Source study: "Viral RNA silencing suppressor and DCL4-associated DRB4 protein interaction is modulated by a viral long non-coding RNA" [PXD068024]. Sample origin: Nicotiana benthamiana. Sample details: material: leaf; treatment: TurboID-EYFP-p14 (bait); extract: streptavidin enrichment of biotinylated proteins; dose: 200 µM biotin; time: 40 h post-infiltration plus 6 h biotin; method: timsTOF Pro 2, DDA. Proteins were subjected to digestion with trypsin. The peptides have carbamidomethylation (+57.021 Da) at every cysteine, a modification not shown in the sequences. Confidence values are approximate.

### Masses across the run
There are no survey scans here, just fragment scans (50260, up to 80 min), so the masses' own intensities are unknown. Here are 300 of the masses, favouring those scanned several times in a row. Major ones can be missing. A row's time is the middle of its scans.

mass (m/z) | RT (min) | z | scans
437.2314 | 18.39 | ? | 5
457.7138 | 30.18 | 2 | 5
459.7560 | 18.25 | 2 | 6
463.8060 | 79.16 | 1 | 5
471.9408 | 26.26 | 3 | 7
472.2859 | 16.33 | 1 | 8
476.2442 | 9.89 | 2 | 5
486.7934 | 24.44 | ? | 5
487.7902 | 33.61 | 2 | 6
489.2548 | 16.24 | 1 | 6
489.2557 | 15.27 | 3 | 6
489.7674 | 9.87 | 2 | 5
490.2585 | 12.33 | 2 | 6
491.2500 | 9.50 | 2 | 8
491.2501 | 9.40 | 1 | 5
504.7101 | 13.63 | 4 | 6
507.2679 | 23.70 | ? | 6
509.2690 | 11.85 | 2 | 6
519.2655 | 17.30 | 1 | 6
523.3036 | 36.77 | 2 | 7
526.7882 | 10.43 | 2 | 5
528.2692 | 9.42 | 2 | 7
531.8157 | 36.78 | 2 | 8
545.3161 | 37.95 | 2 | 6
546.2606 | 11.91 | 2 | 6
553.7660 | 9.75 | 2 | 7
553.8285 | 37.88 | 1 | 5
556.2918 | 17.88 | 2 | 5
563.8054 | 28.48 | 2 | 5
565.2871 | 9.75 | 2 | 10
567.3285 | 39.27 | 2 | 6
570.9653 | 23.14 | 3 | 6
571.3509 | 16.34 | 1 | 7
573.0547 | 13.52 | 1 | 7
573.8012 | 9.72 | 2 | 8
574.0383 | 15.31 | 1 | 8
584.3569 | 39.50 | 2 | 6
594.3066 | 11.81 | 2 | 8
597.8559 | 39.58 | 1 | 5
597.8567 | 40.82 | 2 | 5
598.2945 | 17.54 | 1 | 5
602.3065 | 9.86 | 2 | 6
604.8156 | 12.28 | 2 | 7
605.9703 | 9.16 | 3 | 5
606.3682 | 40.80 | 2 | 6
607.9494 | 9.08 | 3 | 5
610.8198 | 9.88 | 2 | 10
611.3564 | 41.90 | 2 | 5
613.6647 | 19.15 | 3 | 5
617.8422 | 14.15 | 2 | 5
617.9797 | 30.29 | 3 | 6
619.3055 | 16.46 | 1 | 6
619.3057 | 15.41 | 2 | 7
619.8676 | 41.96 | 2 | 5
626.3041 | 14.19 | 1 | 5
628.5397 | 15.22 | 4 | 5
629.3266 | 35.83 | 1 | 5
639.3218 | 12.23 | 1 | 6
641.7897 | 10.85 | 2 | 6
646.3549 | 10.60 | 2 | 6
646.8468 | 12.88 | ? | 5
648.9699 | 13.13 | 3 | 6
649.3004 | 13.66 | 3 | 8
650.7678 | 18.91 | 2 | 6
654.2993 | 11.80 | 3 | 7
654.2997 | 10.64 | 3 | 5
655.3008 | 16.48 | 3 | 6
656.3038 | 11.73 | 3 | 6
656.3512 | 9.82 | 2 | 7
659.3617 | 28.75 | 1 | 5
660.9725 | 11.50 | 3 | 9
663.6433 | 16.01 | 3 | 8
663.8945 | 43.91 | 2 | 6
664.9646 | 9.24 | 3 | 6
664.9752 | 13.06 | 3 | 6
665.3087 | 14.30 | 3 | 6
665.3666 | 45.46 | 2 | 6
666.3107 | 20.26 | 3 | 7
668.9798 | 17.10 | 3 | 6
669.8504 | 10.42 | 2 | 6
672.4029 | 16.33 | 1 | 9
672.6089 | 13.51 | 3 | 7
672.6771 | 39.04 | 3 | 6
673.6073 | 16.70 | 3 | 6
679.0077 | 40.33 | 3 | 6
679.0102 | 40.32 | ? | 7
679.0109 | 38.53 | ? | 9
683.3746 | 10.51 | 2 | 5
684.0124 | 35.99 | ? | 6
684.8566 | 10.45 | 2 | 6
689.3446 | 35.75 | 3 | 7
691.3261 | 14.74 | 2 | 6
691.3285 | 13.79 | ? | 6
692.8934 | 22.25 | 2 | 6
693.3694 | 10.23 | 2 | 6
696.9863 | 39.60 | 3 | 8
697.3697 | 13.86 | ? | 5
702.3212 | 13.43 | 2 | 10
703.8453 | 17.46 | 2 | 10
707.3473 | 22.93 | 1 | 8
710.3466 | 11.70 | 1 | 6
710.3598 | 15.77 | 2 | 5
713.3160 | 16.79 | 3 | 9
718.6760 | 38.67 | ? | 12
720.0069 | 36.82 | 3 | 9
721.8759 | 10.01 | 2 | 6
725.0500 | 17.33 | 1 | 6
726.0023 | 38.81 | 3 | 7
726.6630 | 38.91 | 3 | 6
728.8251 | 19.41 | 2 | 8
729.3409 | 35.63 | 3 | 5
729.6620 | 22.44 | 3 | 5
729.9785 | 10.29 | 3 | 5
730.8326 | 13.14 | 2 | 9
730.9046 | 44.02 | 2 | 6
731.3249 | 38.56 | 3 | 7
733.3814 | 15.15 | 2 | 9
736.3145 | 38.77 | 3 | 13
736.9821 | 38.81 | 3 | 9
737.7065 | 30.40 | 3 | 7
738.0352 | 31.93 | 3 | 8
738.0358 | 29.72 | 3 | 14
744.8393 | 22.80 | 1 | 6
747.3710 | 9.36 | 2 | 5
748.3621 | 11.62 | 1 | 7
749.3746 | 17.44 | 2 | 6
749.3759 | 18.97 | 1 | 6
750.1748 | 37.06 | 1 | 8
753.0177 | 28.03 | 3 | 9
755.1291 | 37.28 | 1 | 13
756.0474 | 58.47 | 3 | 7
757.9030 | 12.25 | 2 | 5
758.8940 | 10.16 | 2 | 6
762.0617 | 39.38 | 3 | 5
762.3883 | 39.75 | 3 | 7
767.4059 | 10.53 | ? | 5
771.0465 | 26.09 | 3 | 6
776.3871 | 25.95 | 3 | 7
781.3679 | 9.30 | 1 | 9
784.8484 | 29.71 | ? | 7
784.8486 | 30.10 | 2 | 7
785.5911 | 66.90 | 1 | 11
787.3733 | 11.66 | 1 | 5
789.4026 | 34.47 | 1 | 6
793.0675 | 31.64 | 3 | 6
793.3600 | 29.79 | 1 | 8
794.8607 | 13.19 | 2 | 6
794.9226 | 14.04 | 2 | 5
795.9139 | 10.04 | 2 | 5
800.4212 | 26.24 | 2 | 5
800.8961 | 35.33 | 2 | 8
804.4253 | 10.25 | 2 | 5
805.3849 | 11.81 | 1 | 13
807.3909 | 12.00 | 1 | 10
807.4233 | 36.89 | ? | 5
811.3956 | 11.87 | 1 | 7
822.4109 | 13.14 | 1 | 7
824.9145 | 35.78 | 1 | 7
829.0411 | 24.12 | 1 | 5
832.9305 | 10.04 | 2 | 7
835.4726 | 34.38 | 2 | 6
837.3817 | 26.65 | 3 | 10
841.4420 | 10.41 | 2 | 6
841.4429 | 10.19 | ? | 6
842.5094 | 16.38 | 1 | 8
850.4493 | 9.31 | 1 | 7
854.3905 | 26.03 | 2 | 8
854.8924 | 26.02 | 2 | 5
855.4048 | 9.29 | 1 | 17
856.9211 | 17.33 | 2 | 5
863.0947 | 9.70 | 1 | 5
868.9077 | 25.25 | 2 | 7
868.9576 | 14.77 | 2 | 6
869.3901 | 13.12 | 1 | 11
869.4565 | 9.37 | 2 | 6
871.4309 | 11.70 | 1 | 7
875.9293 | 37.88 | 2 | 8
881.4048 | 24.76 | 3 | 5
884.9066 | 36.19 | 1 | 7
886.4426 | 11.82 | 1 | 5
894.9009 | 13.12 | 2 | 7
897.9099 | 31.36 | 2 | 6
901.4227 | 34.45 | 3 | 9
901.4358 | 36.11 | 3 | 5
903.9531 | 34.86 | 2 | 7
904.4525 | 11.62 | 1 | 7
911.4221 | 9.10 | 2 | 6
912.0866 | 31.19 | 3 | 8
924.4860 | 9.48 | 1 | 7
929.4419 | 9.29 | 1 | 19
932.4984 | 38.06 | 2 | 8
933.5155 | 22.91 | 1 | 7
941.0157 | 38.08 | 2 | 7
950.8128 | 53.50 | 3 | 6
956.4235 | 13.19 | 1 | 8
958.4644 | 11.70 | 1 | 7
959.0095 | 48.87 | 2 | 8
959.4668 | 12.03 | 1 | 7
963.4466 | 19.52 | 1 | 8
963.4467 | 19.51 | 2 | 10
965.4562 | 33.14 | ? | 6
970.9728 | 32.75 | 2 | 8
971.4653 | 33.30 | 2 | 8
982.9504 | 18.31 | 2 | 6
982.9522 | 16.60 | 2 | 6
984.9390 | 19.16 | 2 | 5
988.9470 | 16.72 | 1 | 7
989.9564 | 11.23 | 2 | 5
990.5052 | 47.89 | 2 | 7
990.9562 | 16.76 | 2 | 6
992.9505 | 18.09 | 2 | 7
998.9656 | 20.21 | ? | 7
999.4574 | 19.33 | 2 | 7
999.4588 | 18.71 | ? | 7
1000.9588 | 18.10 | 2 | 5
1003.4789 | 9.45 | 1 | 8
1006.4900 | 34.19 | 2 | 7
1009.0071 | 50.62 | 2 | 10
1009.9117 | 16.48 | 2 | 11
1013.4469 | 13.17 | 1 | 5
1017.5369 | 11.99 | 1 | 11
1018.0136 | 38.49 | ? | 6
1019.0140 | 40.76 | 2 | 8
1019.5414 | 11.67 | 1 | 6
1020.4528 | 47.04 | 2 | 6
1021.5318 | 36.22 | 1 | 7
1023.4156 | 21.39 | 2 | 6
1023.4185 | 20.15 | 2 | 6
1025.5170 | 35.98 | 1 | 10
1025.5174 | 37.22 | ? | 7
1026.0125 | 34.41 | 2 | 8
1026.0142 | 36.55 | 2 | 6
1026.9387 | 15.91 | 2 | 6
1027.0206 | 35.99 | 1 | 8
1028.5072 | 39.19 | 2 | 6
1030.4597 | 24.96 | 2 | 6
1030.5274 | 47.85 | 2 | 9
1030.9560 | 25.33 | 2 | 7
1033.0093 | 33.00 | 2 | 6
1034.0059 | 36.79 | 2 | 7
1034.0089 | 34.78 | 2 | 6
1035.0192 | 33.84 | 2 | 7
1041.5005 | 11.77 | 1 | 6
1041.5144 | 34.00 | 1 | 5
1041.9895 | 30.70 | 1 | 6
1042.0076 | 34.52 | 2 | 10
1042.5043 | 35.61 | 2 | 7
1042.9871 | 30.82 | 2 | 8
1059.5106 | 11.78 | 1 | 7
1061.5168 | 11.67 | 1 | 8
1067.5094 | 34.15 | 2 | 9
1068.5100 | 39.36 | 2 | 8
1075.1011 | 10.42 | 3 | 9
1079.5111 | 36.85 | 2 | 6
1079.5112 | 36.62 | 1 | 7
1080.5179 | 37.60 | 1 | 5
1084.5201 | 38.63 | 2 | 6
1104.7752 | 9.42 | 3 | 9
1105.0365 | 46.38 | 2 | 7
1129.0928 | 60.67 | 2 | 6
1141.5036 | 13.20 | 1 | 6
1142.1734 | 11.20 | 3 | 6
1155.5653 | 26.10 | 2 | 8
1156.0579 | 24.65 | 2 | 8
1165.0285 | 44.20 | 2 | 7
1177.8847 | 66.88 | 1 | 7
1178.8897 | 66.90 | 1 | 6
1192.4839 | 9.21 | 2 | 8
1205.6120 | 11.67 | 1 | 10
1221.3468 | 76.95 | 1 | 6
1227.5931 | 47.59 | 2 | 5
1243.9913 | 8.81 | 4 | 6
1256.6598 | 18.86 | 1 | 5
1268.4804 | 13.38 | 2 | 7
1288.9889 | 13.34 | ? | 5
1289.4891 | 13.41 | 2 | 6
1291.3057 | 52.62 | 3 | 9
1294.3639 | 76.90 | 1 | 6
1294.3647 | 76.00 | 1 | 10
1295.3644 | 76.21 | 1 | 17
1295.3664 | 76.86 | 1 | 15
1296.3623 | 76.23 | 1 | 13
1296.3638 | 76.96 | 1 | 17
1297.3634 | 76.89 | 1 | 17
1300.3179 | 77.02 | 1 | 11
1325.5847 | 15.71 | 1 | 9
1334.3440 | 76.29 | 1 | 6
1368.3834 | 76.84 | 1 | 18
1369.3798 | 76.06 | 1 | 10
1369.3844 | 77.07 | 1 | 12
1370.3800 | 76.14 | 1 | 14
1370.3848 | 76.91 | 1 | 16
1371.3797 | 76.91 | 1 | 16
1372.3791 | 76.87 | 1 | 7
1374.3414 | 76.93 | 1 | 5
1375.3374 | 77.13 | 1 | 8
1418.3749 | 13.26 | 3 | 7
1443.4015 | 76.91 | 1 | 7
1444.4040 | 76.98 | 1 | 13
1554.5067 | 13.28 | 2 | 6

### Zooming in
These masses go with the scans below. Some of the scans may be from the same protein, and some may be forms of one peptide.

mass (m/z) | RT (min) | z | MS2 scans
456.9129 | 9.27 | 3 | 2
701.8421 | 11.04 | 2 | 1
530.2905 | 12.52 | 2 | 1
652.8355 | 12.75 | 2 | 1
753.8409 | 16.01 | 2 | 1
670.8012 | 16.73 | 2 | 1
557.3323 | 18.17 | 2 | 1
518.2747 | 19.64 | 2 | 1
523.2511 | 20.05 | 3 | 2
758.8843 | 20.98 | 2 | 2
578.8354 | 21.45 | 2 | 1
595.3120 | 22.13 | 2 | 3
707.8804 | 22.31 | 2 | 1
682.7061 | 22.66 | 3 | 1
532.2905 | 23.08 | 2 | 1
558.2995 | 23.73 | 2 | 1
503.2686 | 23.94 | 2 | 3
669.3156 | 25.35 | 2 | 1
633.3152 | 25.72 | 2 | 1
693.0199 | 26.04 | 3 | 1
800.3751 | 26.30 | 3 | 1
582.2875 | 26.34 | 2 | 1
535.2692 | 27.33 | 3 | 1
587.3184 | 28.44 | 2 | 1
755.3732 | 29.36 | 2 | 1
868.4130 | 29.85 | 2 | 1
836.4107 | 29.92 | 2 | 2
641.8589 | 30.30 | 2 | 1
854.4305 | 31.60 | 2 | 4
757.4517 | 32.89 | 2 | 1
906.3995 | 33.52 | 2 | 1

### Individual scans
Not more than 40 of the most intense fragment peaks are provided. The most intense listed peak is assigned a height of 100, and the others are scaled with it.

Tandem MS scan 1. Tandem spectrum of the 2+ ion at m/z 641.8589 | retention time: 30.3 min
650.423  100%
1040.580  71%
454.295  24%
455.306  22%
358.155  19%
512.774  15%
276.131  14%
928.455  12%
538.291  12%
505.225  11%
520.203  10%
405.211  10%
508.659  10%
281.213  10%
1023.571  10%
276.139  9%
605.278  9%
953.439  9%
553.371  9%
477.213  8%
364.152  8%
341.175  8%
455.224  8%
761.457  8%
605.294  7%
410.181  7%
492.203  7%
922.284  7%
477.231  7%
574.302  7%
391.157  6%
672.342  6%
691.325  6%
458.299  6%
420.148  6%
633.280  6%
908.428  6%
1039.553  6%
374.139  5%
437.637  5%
Annotation:
454.295 y4
553.371 y5 +V
650.423 y6 +P
1040.580 y9 +DFQ
358.155 b3 +IED
505.225 b4 +F
633.280 b5 +Q
1039.553 b9
761.457 y7-NH3
1023.571 y9-NH3
477.231 a4
605.294 a5
276.131 FQ internal
391.157 DFQ internal
520.203 EDFQ internal
Shortlist:
1) IEDFQPVPLPK, 0.99
From: Villin-3-like (LOC104245759, A0A1U7YCN8, Nicotiana sylvestris)

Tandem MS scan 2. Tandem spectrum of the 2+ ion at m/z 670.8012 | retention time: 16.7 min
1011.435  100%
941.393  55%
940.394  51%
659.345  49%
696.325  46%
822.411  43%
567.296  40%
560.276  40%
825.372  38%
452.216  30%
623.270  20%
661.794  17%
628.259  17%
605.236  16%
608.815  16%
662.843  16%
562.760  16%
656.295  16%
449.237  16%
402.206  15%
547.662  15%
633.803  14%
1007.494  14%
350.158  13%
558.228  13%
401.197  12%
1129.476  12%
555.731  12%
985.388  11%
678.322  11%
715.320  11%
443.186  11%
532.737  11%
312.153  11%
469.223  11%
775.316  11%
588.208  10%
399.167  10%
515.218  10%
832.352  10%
Annotation:
567.296 y5
696.325 y6 +E
825.372 y7 +E
940.394 y8 +D
1011.435 y9 +A
562.760 y10^2 +I
401.197 b4
678.322 y6-H2O
312.153 b3-H2O
661.794 prec-H2O^2
941.393 y8 M+1
Shortlist:
1) DTIADEETSFGR, 0.99
From: Alanine--tRNA ligase (LOC104247873, A0A1U7YU38, Nicotiana sylvestris)

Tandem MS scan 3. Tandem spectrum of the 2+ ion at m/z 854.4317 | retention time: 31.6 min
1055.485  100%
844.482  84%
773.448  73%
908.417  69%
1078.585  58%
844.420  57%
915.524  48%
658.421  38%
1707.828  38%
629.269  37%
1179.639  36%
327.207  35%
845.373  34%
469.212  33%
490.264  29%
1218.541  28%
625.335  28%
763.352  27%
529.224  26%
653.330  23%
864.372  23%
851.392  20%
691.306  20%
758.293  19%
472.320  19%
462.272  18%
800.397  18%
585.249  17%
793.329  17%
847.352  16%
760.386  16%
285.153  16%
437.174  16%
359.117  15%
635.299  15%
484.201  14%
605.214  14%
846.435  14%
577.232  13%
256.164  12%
Annotation:
472.320 y4
658.421 y6 +SV
773.448 y7 +D
844.482 y8 +A
915.524 y9 +A
1078.585 y10 +Y
1179.639 y11 +T
285.153 b3 +GLN
529.224 b5 +DE
793.329 b7 +TY
864.372 b8 +A
847.352 b8-NH3
1218.541 b12-H2O
359.117 NDE internal
Shortlist:
1) GLNDETYAADSVALIR, 0.99
From: Villin-3-like (LOC104245759, A0A1U7YCN8, Nicotiana sylvestris)
Probably co-isolated: ALAAYYFGSEEAM(+15.99)IR (2+, m/z 854.41): b3 256.164, b5 490.264, b6 653.330, b7 800.397, y7 851.392, y9 1055.485

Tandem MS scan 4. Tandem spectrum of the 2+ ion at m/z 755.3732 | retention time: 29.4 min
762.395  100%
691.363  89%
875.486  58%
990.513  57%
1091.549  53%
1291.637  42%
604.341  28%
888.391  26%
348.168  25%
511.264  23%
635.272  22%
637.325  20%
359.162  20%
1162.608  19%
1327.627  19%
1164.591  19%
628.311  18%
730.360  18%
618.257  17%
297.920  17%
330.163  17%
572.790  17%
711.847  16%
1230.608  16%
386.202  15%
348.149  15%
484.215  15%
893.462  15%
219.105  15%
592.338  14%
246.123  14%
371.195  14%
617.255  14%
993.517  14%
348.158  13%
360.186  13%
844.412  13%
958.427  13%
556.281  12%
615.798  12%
Annotation:
604.341 y5
691.363 y6 +S
762.395 y7 +A
875.486 y8 +L
990.513 y9 +D
1091.549 y10 +T
1162.608 y11 +A
1291.637 y12 +E
348.158 b3 +AFE
635.272 b6 +ATD
386.202 y3-H2O
572.790 y11-H2O^2
637.325 y12-H2O^2
617.255 b6-H2O
371.195 LEQ internal
Shortlist:
1) AFEATDLASSLEQK, 0.99
From: Alanine--tRNA ligase (LOC104247873, A0A1U7YU38, Nicotiana sylvestris)

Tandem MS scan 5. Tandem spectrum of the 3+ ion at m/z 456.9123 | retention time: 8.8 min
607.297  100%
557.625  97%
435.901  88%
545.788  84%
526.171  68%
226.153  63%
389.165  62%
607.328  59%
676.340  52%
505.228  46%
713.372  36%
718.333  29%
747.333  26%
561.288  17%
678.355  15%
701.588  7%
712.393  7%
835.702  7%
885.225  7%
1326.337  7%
Annotation: no ion series assigned
Shortlist: no confident match

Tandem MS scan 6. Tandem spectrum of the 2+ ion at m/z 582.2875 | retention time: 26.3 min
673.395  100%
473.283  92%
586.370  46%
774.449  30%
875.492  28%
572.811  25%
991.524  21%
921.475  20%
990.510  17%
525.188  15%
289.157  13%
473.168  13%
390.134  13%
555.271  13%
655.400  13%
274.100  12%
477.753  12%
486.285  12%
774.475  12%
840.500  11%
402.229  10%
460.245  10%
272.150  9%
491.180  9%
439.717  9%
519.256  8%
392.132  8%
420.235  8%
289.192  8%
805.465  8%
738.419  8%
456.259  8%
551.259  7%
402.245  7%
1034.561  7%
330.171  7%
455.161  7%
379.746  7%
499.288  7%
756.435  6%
Annotation:
289.157 y2 +NR
402.245 y3 +I
473.283 y4 +A
586.370 y5 +L
673.395 y6 +S
774.449 y7 +T
875.492 y8 +T
990.510 y9 +D
390.134 b3 +(+42.01)-MDT
491.180 b4 +T
456.259 y4-NH3
655.400 y6-H2O
756.435 y7-H2O
473.168 b4-H2O
Shortlist:
1) (+42.01)-MDTTSLAINR, 0.99
From: CCR4-NOT transcription complex subunit 10 (LOC104228276, A0A1U7WWH0, Nicotiana sylvestris)

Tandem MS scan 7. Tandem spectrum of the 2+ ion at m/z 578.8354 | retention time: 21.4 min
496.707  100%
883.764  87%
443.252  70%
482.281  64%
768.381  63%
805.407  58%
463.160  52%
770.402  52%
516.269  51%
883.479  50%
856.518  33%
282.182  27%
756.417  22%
Annotation:
856.518 y7
770.402 b7
883.479 b8 +L
Shortlist:
1) GDKELNLLVR, 0.70
From: Quinone-oxidoreductase homolog, chloroplastic (LOC104229587, A0A1U7X255, Nicotiana sylvestris), if the peptide is right

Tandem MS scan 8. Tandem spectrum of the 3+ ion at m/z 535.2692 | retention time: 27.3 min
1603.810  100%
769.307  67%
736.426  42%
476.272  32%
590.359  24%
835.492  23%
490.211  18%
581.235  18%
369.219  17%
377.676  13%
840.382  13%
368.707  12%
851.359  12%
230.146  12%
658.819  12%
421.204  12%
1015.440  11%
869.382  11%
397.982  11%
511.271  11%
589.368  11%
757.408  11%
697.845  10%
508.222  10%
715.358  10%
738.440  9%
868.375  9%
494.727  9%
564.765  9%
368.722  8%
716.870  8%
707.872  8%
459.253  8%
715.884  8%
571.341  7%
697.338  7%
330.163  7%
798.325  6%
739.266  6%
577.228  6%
Annotation:
476.272 y4
736.426 y6 +FI
368.722 y6^2
835.492 y7 +V
658.819 y11^2
715.358 y12^2 +L
769.307 b7
868.375 b8 +V
1015.440 b9 +F
508.222 b9^2
564.765 b10^2 +I
230.146 y2-H2O
459.253 y4-NH3
571.341 y5-H2O
851.359 b8-NH3
840.382 a8
330.163 LDT internal
Shortlist:
1) SSLNHDDVFILDTK, 0.90
From: Villin-3-like (LOC104245759, A0A1U7YCN8, Nicotiana sylvestris)

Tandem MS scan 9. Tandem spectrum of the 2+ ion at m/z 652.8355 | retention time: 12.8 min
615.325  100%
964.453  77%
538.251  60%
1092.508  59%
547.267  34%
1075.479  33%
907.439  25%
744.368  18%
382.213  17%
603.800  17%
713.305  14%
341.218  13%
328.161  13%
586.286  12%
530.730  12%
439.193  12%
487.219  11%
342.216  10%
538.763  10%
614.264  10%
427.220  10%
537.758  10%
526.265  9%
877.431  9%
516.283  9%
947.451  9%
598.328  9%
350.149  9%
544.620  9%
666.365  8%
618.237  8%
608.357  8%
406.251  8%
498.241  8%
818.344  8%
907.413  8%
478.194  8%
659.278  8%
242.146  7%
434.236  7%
Annotation:
615.325 y5
744.368 y6 +E
907.439 y7 +Y
964.453 y8 +G
1092.508 y9 +Q
341.218 b3 +VIQ
1075.479 y9-NH3
537.758 y9-H2O^2
538.251 y9-NH3^2
478.194 QGYE internal
Shortlist:
1) VIQGYEPHSFK, 0.99
From: Villin-3-like (LOC104245759, A0A1U7YCN8, Nicotiana sylvestris)

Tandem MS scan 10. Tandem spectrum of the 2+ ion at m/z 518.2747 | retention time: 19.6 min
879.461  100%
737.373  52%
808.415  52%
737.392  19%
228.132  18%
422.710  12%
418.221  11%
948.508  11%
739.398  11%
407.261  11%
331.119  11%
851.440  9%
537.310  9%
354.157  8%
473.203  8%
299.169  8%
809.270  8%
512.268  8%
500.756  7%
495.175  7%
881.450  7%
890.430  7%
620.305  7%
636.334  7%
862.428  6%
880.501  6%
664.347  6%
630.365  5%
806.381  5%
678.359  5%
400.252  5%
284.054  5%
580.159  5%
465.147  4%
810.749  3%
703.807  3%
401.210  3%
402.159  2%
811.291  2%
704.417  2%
Annotation:
407.261 y3 +IFK
636.334 y5 +ND
737.392 y6 +T
808.415 y7 +A
879.461 y8 +A
228.132 b3 +GVA
299.169 b4 +A
862.428 y8-NH3
402.159 ATND internal
Shortlist:
1) GVAATNDIFK, 0.99
From: Alanine--tRNA ligase (LOC104247873, A0A1U7YU38, Nicotiana sylvestris)

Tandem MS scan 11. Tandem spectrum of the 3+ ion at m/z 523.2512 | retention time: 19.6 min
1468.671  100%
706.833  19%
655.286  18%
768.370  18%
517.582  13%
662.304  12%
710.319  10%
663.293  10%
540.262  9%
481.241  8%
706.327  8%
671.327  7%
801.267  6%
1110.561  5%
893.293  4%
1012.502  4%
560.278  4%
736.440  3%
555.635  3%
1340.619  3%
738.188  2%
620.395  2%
Annotation:
540.262 y4
655.286 y5 +D
768.370 y6 +I
1110.561 y9 +VDK
1340.619 y11 +DD
706.327 y12^2 +A
1468.671 y13 +G
Shortlist:
1) VGADDVDKIDMAYR, 0.99
From: Alanine--tRNA ligase (LOC104247873, A0A1U7YU38, Nicotiana sylvestris)

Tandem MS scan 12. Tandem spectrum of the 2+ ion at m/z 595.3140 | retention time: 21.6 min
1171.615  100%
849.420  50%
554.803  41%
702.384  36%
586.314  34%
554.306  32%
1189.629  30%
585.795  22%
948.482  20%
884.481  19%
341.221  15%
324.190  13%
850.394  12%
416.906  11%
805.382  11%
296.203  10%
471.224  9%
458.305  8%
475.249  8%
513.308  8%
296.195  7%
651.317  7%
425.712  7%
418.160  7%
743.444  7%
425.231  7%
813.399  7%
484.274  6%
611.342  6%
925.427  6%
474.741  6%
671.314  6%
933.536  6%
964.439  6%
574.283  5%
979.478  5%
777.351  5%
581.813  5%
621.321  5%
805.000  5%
Annotation:
458.305 y4
702.384 y6 +ED
849.420 y7 +M(+15.99)
948.482 y8 +V
474.741 y8^2
341.221 b3 +QLV
884.481 y8-CH4SO
324.190 b3-NH3
471.224 b4-NH3
586.314 prec-H2O^2
1189.629 prec
Shortlist:
1) QLVM(+15.99)EDGILR, 0.90
From: CCR4-NOT transcription complex subunit 10 (LOC104228276, A0A1U7WWH0, Nicotiana sylvestris)

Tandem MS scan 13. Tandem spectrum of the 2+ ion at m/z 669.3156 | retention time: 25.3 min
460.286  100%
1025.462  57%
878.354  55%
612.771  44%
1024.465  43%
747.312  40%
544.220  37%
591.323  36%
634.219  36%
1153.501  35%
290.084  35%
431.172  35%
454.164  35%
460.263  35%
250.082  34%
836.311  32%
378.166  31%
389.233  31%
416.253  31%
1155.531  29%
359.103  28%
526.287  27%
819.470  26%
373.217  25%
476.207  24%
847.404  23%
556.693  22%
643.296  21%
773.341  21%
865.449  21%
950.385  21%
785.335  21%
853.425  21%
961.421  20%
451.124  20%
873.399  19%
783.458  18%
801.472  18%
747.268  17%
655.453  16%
Annotation:
389.233 y3 +LEK
591.323 y5 +MA
1024.465 y8 +CCL
1153.501 y9 +E
612.771 y10^2 +A
747.312 b6
878.354 b7 +M
847.404 y7-NH3
Shortlist:
1) IAECCLMALEK, 0.99
From: CCR4-NOT transcription complex subunit 10 (LOC104228276, A0A1U7WWH0, Nicotiana sylvestris)

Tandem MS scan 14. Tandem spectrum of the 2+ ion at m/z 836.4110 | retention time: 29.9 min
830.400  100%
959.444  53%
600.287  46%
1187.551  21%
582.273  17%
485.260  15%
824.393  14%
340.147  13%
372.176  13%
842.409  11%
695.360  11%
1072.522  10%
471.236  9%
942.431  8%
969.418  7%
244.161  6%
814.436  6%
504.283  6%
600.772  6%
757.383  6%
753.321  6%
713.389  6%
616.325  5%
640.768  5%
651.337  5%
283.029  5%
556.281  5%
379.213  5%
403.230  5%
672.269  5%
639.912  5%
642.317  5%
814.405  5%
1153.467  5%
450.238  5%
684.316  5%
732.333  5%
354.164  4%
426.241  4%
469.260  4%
Annotation:
403.230 y3 +IDR
830.400 y7
959.444 y8 +E
1072.522 y9 +I
1187.551 y10 +D
372.176 b3 +EIE
485.260 b4 +I
600.287 b5 +D
842.409 b7 +IE
354.164 b3-H2O
582.273 b5-H2O
695.360 b6-H2O
Shortlist:
1) EIEIDIEPNDTIDR, 0.99
From: Ubiquitin-NEDD8-like protein RUB2 (LOC104249754, A0A1U7YZI3, Nicotiana sylvestris)

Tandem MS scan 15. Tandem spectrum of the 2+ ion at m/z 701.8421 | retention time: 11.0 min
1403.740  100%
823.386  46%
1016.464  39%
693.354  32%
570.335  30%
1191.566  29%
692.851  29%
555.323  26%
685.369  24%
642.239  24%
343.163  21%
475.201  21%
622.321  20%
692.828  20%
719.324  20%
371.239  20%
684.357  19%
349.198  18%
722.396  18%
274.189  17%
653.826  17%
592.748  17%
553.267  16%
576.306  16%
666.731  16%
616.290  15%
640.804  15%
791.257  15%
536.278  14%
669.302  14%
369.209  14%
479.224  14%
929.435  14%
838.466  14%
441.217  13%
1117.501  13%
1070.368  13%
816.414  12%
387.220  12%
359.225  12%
Annotation:
274.189 y2 +VR
371.239 y3 +P
570.335 y5 +AQ
685.369 y6 +D
929.435 y8 +DE
1016.464 y9 +S
1117.501 y10 +T
387.220 b4
369.209 b4-H2O
692.828 prec-H2O^2
Shortlist:
1) TALTSDEDAQPVR, 0.99
From: Uncharacterized protein LOC104226144 (LOC104226144, A0A1U7WGF2, Nicotiana sylvestris)

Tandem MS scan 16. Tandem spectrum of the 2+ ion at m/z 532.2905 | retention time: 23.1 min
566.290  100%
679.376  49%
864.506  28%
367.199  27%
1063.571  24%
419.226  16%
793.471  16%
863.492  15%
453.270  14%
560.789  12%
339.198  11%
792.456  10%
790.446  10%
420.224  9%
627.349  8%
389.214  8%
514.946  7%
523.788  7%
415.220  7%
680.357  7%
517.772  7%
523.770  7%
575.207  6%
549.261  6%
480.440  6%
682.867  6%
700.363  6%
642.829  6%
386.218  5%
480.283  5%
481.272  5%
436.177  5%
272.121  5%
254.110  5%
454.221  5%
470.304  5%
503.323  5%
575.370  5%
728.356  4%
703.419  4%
Annotation:
419.226 y4
566.290 y5 +F
679.376 y6 +L
792.456 y7 +L
863.492 y8 +A
272.121 b3 +EAA
549.261 y5-NH3
254.110 b3-H2O
367.199 b4-H2O
480.283 b5-H2O
627.349 b6-H2O
523.770 prec-NH3^2
1063.571 prec
389.214 LFQ internal
Shortlist:
1) EAALLFQSGK, 0.99
From: CCR4-NOT transcription complex subunit 10 (LOC104228276, A0A1U7WWH0, Nicotiana sylvestris)

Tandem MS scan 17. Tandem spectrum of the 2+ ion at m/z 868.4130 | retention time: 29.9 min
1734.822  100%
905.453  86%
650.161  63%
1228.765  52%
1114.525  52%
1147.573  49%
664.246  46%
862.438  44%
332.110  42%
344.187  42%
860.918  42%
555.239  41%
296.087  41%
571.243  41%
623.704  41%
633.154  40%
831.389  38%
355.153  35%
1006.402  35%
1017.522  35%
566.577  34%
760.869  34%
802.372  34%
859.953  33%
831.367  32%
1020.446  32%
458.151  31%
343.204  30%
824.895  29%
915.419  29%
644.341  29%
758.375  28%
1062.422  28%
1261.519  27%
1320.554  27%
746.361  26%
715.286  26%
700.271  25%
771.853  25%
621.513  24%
Annotation:
343.204 y3 +PAR
644.341 y6 +SDV
758.375 y7 +N
905.453 y8 +F
1147.573 y10 +EI
332.110 b3 +ESD
831.367 b8
458.151 b5-H2O
571.243 b6-H2O
700.271 b7-H2O
Shortlist:
1) ESDGSLEIFNSDVPAR, 0.90
From: Sucrose nonfermenting 4-like protein (AKINbetagamma, A0A7T3ISJ4, Nicotiana benthamiana)

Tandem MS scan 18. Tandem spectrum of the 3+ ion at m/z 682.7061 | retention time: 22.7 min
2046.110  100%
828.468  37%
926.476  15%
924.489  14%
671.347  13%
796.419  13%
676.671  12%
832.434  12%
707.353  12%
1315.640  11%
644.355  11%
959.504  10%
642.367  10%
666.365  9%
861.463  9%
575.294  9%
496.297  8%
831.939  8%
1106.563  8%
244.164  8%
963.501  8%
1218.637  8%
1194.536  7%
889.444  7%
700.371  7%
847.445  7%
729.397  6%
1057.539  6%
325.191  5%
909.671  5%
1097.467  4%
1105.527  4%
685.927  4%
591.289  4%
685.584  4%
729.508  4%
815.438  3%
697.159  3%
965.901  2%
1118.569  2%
Annotation:
244.164 y2 +PK
642.367 y5 +QNR
729.397 y6 +S
828.468 y7 +V
959.504 y17^2
1218.637 b11
496.297 y4-H2O
796.419 b8-NH3
Shortlist:
1) KAAIQTAEEYLVSQNRPK, 0.90
From: Villin-3-like (LOC104245759, A0A1U7YCN8, Nicotiana sylvestris)

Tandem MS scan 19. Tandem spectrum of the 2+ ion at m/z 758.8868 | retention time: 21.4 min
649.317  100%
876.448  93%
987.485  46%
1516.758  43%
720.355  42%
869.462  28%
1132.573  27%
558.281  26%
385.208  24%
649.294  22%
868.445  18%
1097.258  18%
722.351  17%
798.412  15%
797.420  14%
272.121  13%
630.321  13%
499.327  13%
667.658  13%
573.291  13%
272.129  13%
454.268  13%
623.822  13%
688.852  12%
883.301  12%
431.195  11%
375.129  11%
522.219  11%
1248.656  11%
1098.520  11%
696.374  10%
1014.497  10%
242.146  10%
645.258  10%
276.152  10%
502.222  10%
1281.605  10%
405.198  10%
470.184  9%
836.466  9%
Annotation:
276.152 y2 +EK
405.198 y3 +E
649.317 y5 +PF
720.355 y6 +A
876.448 y8 +GV
1132.573 y10 +QQ
272.121 b3 +AAE
385.208 b4 +L
797.420 b8
868.445 b9 +A
987.485 y9-NH3
558.281 y10-NH3^2
1516.758 prec
Shortlist:
1) AAELQQGVAPFEEK, 0.99
From: 4-hydroxy-3-methylbut-2-en-1-yl diphosphate synthase (ferredoxin), chloroplastic (LOC107796388, A0A1S4ADE2, Nicotiana tabacum)

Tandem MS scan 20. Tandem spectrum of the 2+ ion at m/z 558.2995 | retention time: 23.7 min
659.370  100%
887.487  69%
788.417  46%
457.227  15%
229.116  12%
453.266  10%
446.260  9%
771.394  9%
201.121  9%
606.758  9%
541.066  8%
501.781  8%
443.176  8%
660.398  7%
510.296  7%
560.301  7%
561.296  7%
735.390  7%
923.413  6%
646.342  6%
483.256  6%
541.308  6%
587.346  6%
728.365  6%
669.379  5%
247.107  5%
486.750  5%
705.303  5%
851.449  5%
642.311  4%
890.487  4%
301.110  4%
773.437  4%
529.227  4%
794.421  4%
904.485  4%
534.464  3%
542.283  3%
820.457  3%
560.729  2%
Annotation:
446.260 y4
560.301 y6 +GG
659.370 y7 +V
788.417 y8 +E
887.487 y9 +V
229.116 b2 +DL
457.227 b4 +VE
771.394 y8-NH3
201.121 a2
Shortlist:
1) DLVEVGGDALK, 0.99
From: 3-ketoacyl-CoA synthase (LOC104226928, A0A1U7WF96, Nicotiana sylvestris)

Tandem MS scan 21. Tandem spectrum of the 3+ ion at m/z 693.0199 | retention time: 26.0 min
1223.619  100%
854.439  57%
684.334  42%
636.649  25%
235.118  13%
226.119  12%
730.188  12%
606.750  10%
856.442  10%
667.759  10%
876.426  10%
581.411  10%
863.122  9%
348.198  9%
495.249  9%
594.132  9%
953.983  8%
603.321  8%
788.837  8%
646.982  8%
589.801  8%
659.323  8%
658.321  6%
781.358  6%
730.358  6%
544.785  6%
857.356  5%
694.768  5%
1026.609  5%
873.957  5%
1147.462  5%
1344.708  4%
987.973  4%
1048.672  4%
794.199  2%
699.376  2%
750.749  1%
Annotation:
495.249 y4
658.321 y5 +Y
876.426 y7 +FA
1223.619 y10 +PHL
953.983 y16^2
854.439 b8
544.785 b10^2 +PH
235.118 PH internal
684.334 PEVSRD internal
Shortlist:
1) VAPEVSRDPHLFAYSFNK, 0.90
From: Villin-3-like (LOC104245759, A0A1U7YCN8, Nicotiana sylvestris)

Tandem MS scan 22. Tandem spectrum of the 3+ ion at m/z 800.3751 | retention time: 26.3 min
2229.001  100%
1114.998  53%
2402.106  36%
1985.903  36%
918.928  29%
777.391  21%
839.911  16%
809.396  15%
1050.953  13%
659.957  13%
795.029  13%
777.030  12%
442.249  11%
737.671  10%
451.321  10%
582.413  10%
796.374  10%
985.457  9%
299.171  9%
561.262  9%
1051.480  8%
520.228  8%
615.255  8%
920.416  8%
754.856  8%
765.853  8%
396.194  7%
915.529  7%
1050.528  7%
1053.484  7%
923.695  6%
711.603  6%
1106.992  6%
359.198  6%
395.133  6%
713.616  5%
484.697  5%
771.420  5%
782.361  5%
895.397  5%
Annotation:
782.361 y7
754.856 y14^2
839.911 y16^2 +VA
1985.903 y18 +FC
1050.953 y19^2 +D
2229.001 y20 +Q
1114.998 y20^2
299.171 b3 +AVQ
561.262 b5 +DF
765.853 b14^2
809.396 b15^2 +S
396.194 b4-H2O
Shortlist:
1) AVQDFCVADLKGPESPAGYSCK, 0.90
From: Germin-like protein (LOC104212873, A0A1U7VE07, Nicotiana sylvestris)

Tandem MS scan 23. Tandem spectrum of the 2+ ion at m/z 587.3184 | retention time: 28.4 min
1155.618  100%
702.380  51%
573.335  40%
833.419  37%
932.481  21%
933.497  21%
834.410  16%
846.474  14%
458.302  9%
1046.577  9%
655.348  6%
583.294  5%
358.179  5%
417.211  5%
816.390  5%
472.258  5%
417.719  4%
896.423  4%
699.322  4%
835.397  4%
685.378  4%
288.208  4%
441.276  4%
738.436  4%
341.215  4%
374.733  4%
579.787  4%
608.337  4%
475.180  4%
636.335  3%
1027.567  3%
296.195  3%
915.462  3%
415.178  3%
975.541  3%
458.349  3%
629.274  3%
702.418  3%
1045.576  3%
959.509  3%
Relative to scan 12, this peptide measures about 15.99 Da lighter. The peaks in common include scan 12's b3, y4 and y6. Moved by the same mass: scan 12's y7 to 833.419, y8 to 932.481.
Annotation:
288.208 y2 +LR
458.302 y4 +GI
573.335 y5 +D
702.380 y6 +E
833.419 y7 +M
417.211 y7^2
932.481 y8 +V
1045.576 y9 +L
341.215 b3 +QLV
472.258 b4 +M
441.276 y4-NH3
816.390 y7-NH3
915.462 y8-NH3
1027.567 y9-H2O
583.294 b5-H2O
Shortlist:
1) QLVMEDGILR, 0.99
From: CCR4-NOT transcription complex subunit 10 (LOC104228276, A0A1U7WWH0, Nicotiana sylvestris)

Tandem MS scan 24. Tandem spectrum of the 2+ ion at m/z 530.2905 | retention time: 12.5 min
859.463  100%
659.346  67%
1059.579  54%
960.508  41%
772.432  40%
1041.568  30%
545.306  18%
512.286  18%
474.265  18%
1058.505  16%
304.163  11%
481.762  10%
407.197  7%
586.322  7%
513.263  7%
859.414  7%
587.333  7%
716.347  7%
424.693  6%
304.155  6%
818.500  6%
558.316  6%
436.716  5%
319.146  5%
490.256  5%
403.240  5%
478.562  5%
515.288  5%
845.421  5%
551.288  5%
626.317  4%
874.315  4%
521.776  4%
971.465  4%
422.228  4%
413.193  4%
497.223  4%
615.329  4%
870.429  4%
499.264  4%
Annotation:
304.163 y2 +ER
474.265 y4 +AV
545.306 y5 +A
659.346 y6 +N
772.432 y7 +L
859.463 y8 +S
960.508 y9 +T
515.288 b5
586.322 b6 +A
521.776 prec-NH3^2
1059.579 prec
Shortlist:
1) VTSLNAAVER, 0.99
From: Alanine--tRNA ligase (LOC104247873, A0A1U7YU38, Nicotiana sylvestris)

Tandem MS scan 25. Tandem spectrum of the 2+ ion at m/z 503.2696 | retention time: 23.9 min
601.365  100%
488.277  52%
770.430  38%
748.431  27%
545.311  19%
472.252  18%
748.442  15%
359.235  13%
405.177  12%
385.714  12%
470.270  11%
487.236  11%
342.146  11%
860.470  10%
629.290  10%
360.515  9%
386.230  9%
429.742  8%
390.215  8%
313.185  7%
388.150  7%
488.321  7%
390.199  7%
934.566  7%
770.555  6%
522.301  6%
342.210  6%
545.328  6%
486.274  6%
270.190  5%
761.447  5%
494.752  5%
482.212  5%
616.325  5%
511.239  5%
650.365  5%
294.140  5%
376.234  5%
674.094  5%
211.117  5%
Annotation:
359.235 y3 +LAR
488.277 y4 +E
601.365 y5 +I
748.431 y6 +F
405.177 b3 +EQF
342.210 y3-NH3
470.270 y4-H2O
429.742 y7-H2O^2
388.150 b3-NH3
629.290 b5-H2O
494.752 prec-NH3^2
390.199 FIE internal
Shortlist:
1) EQFIELAR, 0.99
From: 3-ketoacyl-CoA synthase (LOC104226928, A0A1U7WF96, Nicotiana sylvestris)

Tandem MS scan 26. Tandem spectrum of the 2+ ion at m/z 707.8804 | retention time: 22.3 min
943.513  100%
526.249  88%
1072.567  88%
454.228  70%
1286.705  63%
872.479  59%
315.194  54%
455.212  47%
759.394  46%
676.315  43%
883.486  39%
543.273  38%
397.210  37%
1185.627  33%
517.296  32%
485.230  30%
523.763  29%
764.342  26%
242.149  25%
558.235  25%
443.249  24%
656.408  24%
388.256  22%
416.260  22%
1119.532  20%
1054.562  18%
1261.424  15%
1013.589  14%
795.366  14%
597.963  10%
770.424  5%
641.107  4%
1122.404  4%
Annotation:
388.256 y3 +LQK
517.296 y4 +E
759.394 y6 +QN
872.479 y7 +L
943.513 y8 +A
1072.567 y9 +E
1185.627 y10 +I
1286.705 y11 +T
543.273 b5
1054.562 y9-H2O
454.228 b4-H2O
455.212 b4-NH3
526.249 b5-NH3
242.149 LQ internal
485.230 LQNE internal
Shortlist:
1) QTIEALQNELQK, 0.99
From: Spindle assembly checkpoint component mad1 isoform X1 (LOC104238547, A0A1U7XK23, Nicotiana sylvestris)

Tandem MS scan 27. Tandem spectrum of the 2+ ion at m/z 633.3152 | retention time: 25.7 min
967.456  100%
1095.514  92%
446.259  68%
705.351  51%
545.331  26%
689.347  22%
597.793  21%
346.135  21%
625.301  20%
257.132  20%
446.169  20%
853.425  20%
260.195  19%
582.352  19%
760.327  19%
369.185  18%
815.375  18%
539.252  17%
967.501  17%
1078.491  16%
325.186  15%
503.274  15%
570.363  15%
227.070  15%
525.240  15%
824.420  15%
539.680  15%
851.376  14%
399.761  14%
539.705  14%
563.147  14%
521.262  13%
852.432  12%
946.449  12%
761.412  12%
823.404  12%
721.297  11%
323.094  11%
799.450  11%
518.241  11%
Annotation:
260.195 y2 +LK
446.259 y4 +AD
545.331 y5 +V
705.351 y6 +C
852.432 y7 +F
967.456 y8 +D
1095.514 y9 +Q
597.793 y10^2 +V
721.297 b6
1078.491 y9-NH3
539.252 y9-H2O^2
446.169 CVAD internal
Shortlist:
1) AVQDFCVADLK, 0.99
From: Germin-like protein (LOC104212873, A0A1U7VE07, Nicotiana sylvestris)

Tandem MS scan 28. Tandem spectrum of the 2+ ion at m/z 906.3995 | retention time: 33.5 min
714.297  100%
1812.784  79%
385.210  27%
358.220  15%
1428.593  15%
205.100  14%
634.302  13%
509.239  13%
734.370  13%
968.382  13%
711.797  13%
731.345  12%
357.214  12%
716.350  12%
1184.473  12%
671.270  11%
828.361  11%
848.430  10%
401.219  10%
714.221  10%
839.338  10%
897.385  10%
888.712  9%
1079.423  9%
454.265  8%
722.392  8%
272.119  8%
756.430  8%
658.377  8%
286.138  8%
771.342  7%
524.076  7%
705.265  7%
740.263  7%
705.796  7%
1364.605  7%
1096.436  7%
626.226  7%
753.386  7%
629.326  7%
Annotation:
839.338 y6
968.382 y7 +E
1096.436 y8 +Q
714.297 y11^2 +PFS
828.361 y13^2 +DL
272.119 b3 +GVD
385.210 b4 +L
629.326 b6 +PF
716.350 b7 +S
1079.423 y8-NH3
705.796 y11-NH3^2
357.214 a4
897.385 prec-H2O^2
Shortlist:
1) GVDLPFSQEDSEM(+15.99)WR, 0.99
From: CCR4-NOT transcription complex subunit 10 (LOC104228276, A0A1U7WWH0, Nicotiana sylvestris)

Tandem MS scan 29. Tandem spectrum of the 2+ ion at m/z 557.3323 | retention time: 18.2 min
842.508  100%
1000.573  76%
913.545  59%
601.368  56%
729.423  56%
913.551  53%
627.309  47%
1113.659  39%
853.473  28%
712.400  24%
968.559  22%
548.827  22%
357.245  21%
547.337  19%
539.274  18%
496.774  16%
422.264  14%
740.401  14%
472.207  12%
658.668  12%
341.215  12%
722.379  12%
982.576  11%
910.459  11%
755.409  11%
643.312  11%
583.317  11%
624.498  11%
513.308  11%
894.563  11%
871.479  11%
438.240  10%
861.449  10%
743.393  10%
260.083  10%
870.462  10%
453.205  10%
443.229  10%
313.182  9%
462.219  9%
Annotation:
601.368 y5
729.423 y6 +Q
842.508 y7 +L
913.545 y8 +A
1000.573 y9 +S
513.308 b5
755.409 b7 +NQ
712.400 y6-NH3
982.576 y9-H2O
548.827 prec-NH3^2
1113.659 prec
341.215 QVI internal
Shortlist:
1) LSALQNQVIK, 0.99
From: Alanine--tRNA ligase (LOC104247873, A0A1U7YU38, Nicotiana sylvestris)

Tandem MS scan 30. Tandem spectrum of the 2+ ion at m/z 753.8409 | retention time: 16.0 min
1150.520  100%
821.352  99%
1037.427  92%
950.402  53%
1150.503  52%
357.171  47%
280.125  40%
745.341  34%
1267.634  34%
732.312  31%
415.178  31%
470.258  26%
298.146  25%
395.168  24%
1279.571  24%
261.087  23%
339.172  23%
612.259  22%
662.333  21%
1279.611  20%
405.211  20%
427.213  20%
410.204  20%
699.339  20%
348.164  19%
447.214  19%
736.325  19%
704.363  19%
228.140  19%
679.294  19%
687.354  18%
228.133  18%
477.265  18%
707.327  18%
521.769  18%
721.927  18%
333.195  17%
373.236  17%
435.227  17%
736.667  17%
Annotation:
707.327 y6
821.352 y7 +N
950.402 y8 +E
1037.427 y9 +S
1150.520 y10 +L
1279.571 y11 +E
228.133 b2 +NL
357.171 b3 +E
470.258 b4 +L
339.172 b3-H2O
745.341 prec-NH3^2
261.087 ME internal
Shortlist:
1) NLELSENNMEASR, 0.99
From: 3-ketoacyl-CoA synthase (LOC104226928, A0A1U7WF96, Nicotiana sylvestris)

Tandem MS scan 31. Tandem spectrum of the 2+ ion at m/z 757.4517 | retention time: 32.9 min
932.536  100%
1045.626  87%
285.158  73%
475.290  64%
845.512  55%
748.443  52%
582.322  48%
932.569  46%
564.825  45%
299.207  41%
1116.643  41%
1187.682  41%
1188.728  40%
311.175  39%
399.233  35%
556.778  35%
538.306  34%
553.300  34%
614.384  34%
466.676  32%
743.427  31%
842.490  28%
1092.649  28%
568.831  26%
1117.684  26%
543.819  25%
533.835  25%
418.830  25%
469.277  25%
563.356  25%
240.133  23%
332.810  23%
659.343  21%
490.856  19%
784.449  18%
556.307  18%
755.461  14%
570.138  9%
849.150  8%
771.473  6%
Annotation:
475.290 y4
845.512 y8
932.536 y9 +S
1045.626 y10 +L
1116.643 y11 +A
1187.682 y12 +A
469.277 b6
771.473 y7-NH3
1092.649 b13-H2O
748.443 prec-H2O^2
Shortlist:
1) AAAIAALSGVLTAEKK, 0.90
From: Villin-3-like (LOC104245759, A0A1U7YCN8, Nicotiana sylvestris)

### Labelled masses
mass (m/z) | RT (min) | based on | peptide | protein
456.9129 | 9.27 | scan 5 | unknown | -
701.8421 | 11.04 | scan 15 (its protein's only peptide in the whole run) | TALTSDEDAQPVR | Uncharacterized protein LOC104226144 (A0A1U7WGF2) (rests on one peptide)
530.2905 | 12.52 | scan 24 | VTSLNAAVER | Alanine--tRNA ligase (A0A1U7YU38)
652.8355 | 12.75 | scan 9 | VIQGYEPHSFK | Villin-3-like (A0A1U7YCN8)
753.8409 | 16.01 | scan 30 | NLELSENNMEASR | 3-ketoacyl-CoA synthase (A0A1U7WF96)
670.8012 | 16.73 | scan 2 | DTIADEETSFGR | Alanine--tRNA ligase (A0A1U7YU38)
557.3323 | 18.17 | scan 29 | LSALQNQVIK | Alanine--tRNA ligase (A0A1U7YU38)
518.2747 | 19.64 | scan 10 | GVAATNDIFK | Alanine--tRNA ligase (A0A1U7YU38)
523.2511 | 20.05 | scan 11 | VGADDVDKIDMAYR | Alanine--tRNA ligase (A0A1U7YU38)
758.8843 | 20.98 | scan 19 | AAELQQGVAPFEEK | 4-hydroxy-3-methylbut-2-en-1-yl diphosphate synthase (ferredoxin), chloroplastic (A0A1S4ADE2)
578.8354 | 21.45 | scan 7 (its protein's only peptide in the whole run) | GDKELNLLVR (uncertain) | Quinone-oxidoreductase homolog, chloroplastic (A0A1U7X255), if the peptide is right (rests on one peptide)
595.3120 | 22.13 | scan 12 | QLVM(+15.99)EDGILR | CCR4-NOT transcription complex subunit 10 (A0A1U7WWH0)
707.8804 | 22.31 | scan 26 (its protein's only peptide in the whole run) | QTIEALQNELQK | Spindle assembly checkpoint component mad1 isoform X1 (A0A1U7XK23) (rests on one peptide)
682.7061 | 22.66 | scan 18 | KAAIQTAEEYLVSQNRPK | Villin-3-like (A0A1U7YCN8)
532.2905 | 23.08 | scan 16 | EAALLFQSGK | CCR4-NOT transcription complex subunit 10 (A0A1U7WWH0)
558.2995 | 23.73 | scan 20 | DLVEVGGDALK | 3-ketoacyl-CoA synthase (A0A1U7WF96)
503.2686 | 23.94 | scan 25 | EQFIELAR | 3-ketoacyl-CoA synthase (A0A1U7WF96)
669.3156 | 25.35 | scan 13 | IAECCLMALEK | CCR4-NOT transcription complex subunit 10 (A0A1U7WWH0)
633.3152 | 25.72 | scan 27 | AVQDFCVADLK | Germin-like protein (A0A1U7VE07)
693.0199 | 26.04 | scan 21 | VAPEVSRDPHLFAYSFNK | Villin-3-like (A0A1U7YCN8)
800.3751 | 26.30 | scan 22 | AVQDFCVADLKGPESPAGYSCK | Germin-like protein (A0A1U7VE07)
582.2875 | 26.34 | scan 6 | (+42.01)-MDTTSLAINR | CCR4-NOT transcription complex subunit 10 (A0A1U7WWH0)
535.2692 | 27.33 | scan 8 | SSLNHDDVFILDTK | Villin-3-like (A0A1U7YCN8)
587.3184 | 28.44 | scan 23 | QLVMEDGILR | CCR4-NOT transcription complex subunit 10 (A0A1U7WWH0)
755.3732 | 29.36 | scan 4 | AFEATDLASSLEQK | Alanine--tRNA ligase (A0A1U7YU38)
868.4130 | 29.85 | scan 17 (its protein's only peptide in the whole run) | ESDGSLEIFNSDVPAR | AKINbetagamma (rests on one peptide)
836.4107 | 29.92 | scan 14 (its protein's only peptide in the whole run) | EIEIDIEPNDTIDR | Ubiquitin-NEDD8-like protein RUB2 (A0A1U7YZI3) (rests on one peptide)
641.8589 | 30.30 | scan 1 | IEDFQPVPLPK | Villin-3-like (A0A1U7YCN8)
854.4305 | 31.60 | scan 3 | GLNDETYAADSVALIR | Villin-3-like (A0A1U7YCN8)
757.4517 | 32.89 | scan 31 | AAAIAALSGVLTAEKK | Villin-3-like (A0A1U7YCN8)
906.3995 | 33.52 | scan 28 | GVDLPFSQEDSEM(+15.99)WR | CCR4-NOT transcription complex subunit 10 (A0A1U7WWH0)

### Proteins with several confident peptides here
- Scans 1, 3, 8, 9, 18, 21 and 31: 7 peptides of Villin-3-like (LOC104245759, A0A1U7YCN8, Nicotiana sylvestris). These scans cover residues 26-36, 160-173, 303-320, 327-337, 507-522, 613-630 and 793-808 of its 950 residues.
- Scans 2, 4, 10, 11, 24 and 29: 6 peptides of Alanine--tRNA ligase (LOC104247873, A0A1U7YU38, Nicotiana sylvestris). These scans cover residues 360-373, 450-461, 554-563, 826-839, 855-864 and 879-888 of its 1014 residues.
- Scans 6, 12, 13, 16, 23 and 28: 5 peptides of CCR4-NOT transcription complex subunit 10 (LOC104228276, A0A1U7WWH0, Nicotiana sylvestris). These scans cover residues 1-10, 37-46, 490-500, 528-537 and 736-750 of its 864 residues.
- Scans 20, 25 and 30: 3 peptides of 3-ketoacyl-CoA synthase (LOC104226928, A0A1U7WF96, Nicotiana sylvestris). These scans cover residues 138-145, 362-372 and 453-465 of its 541 residues.
- Scans 22 and 27: 2 peptides of Germin-like protein (LOC104212873, A0A1U7VE07, Nicotiana sylvestris). These scans cover residues 18-39 of its 208 residues.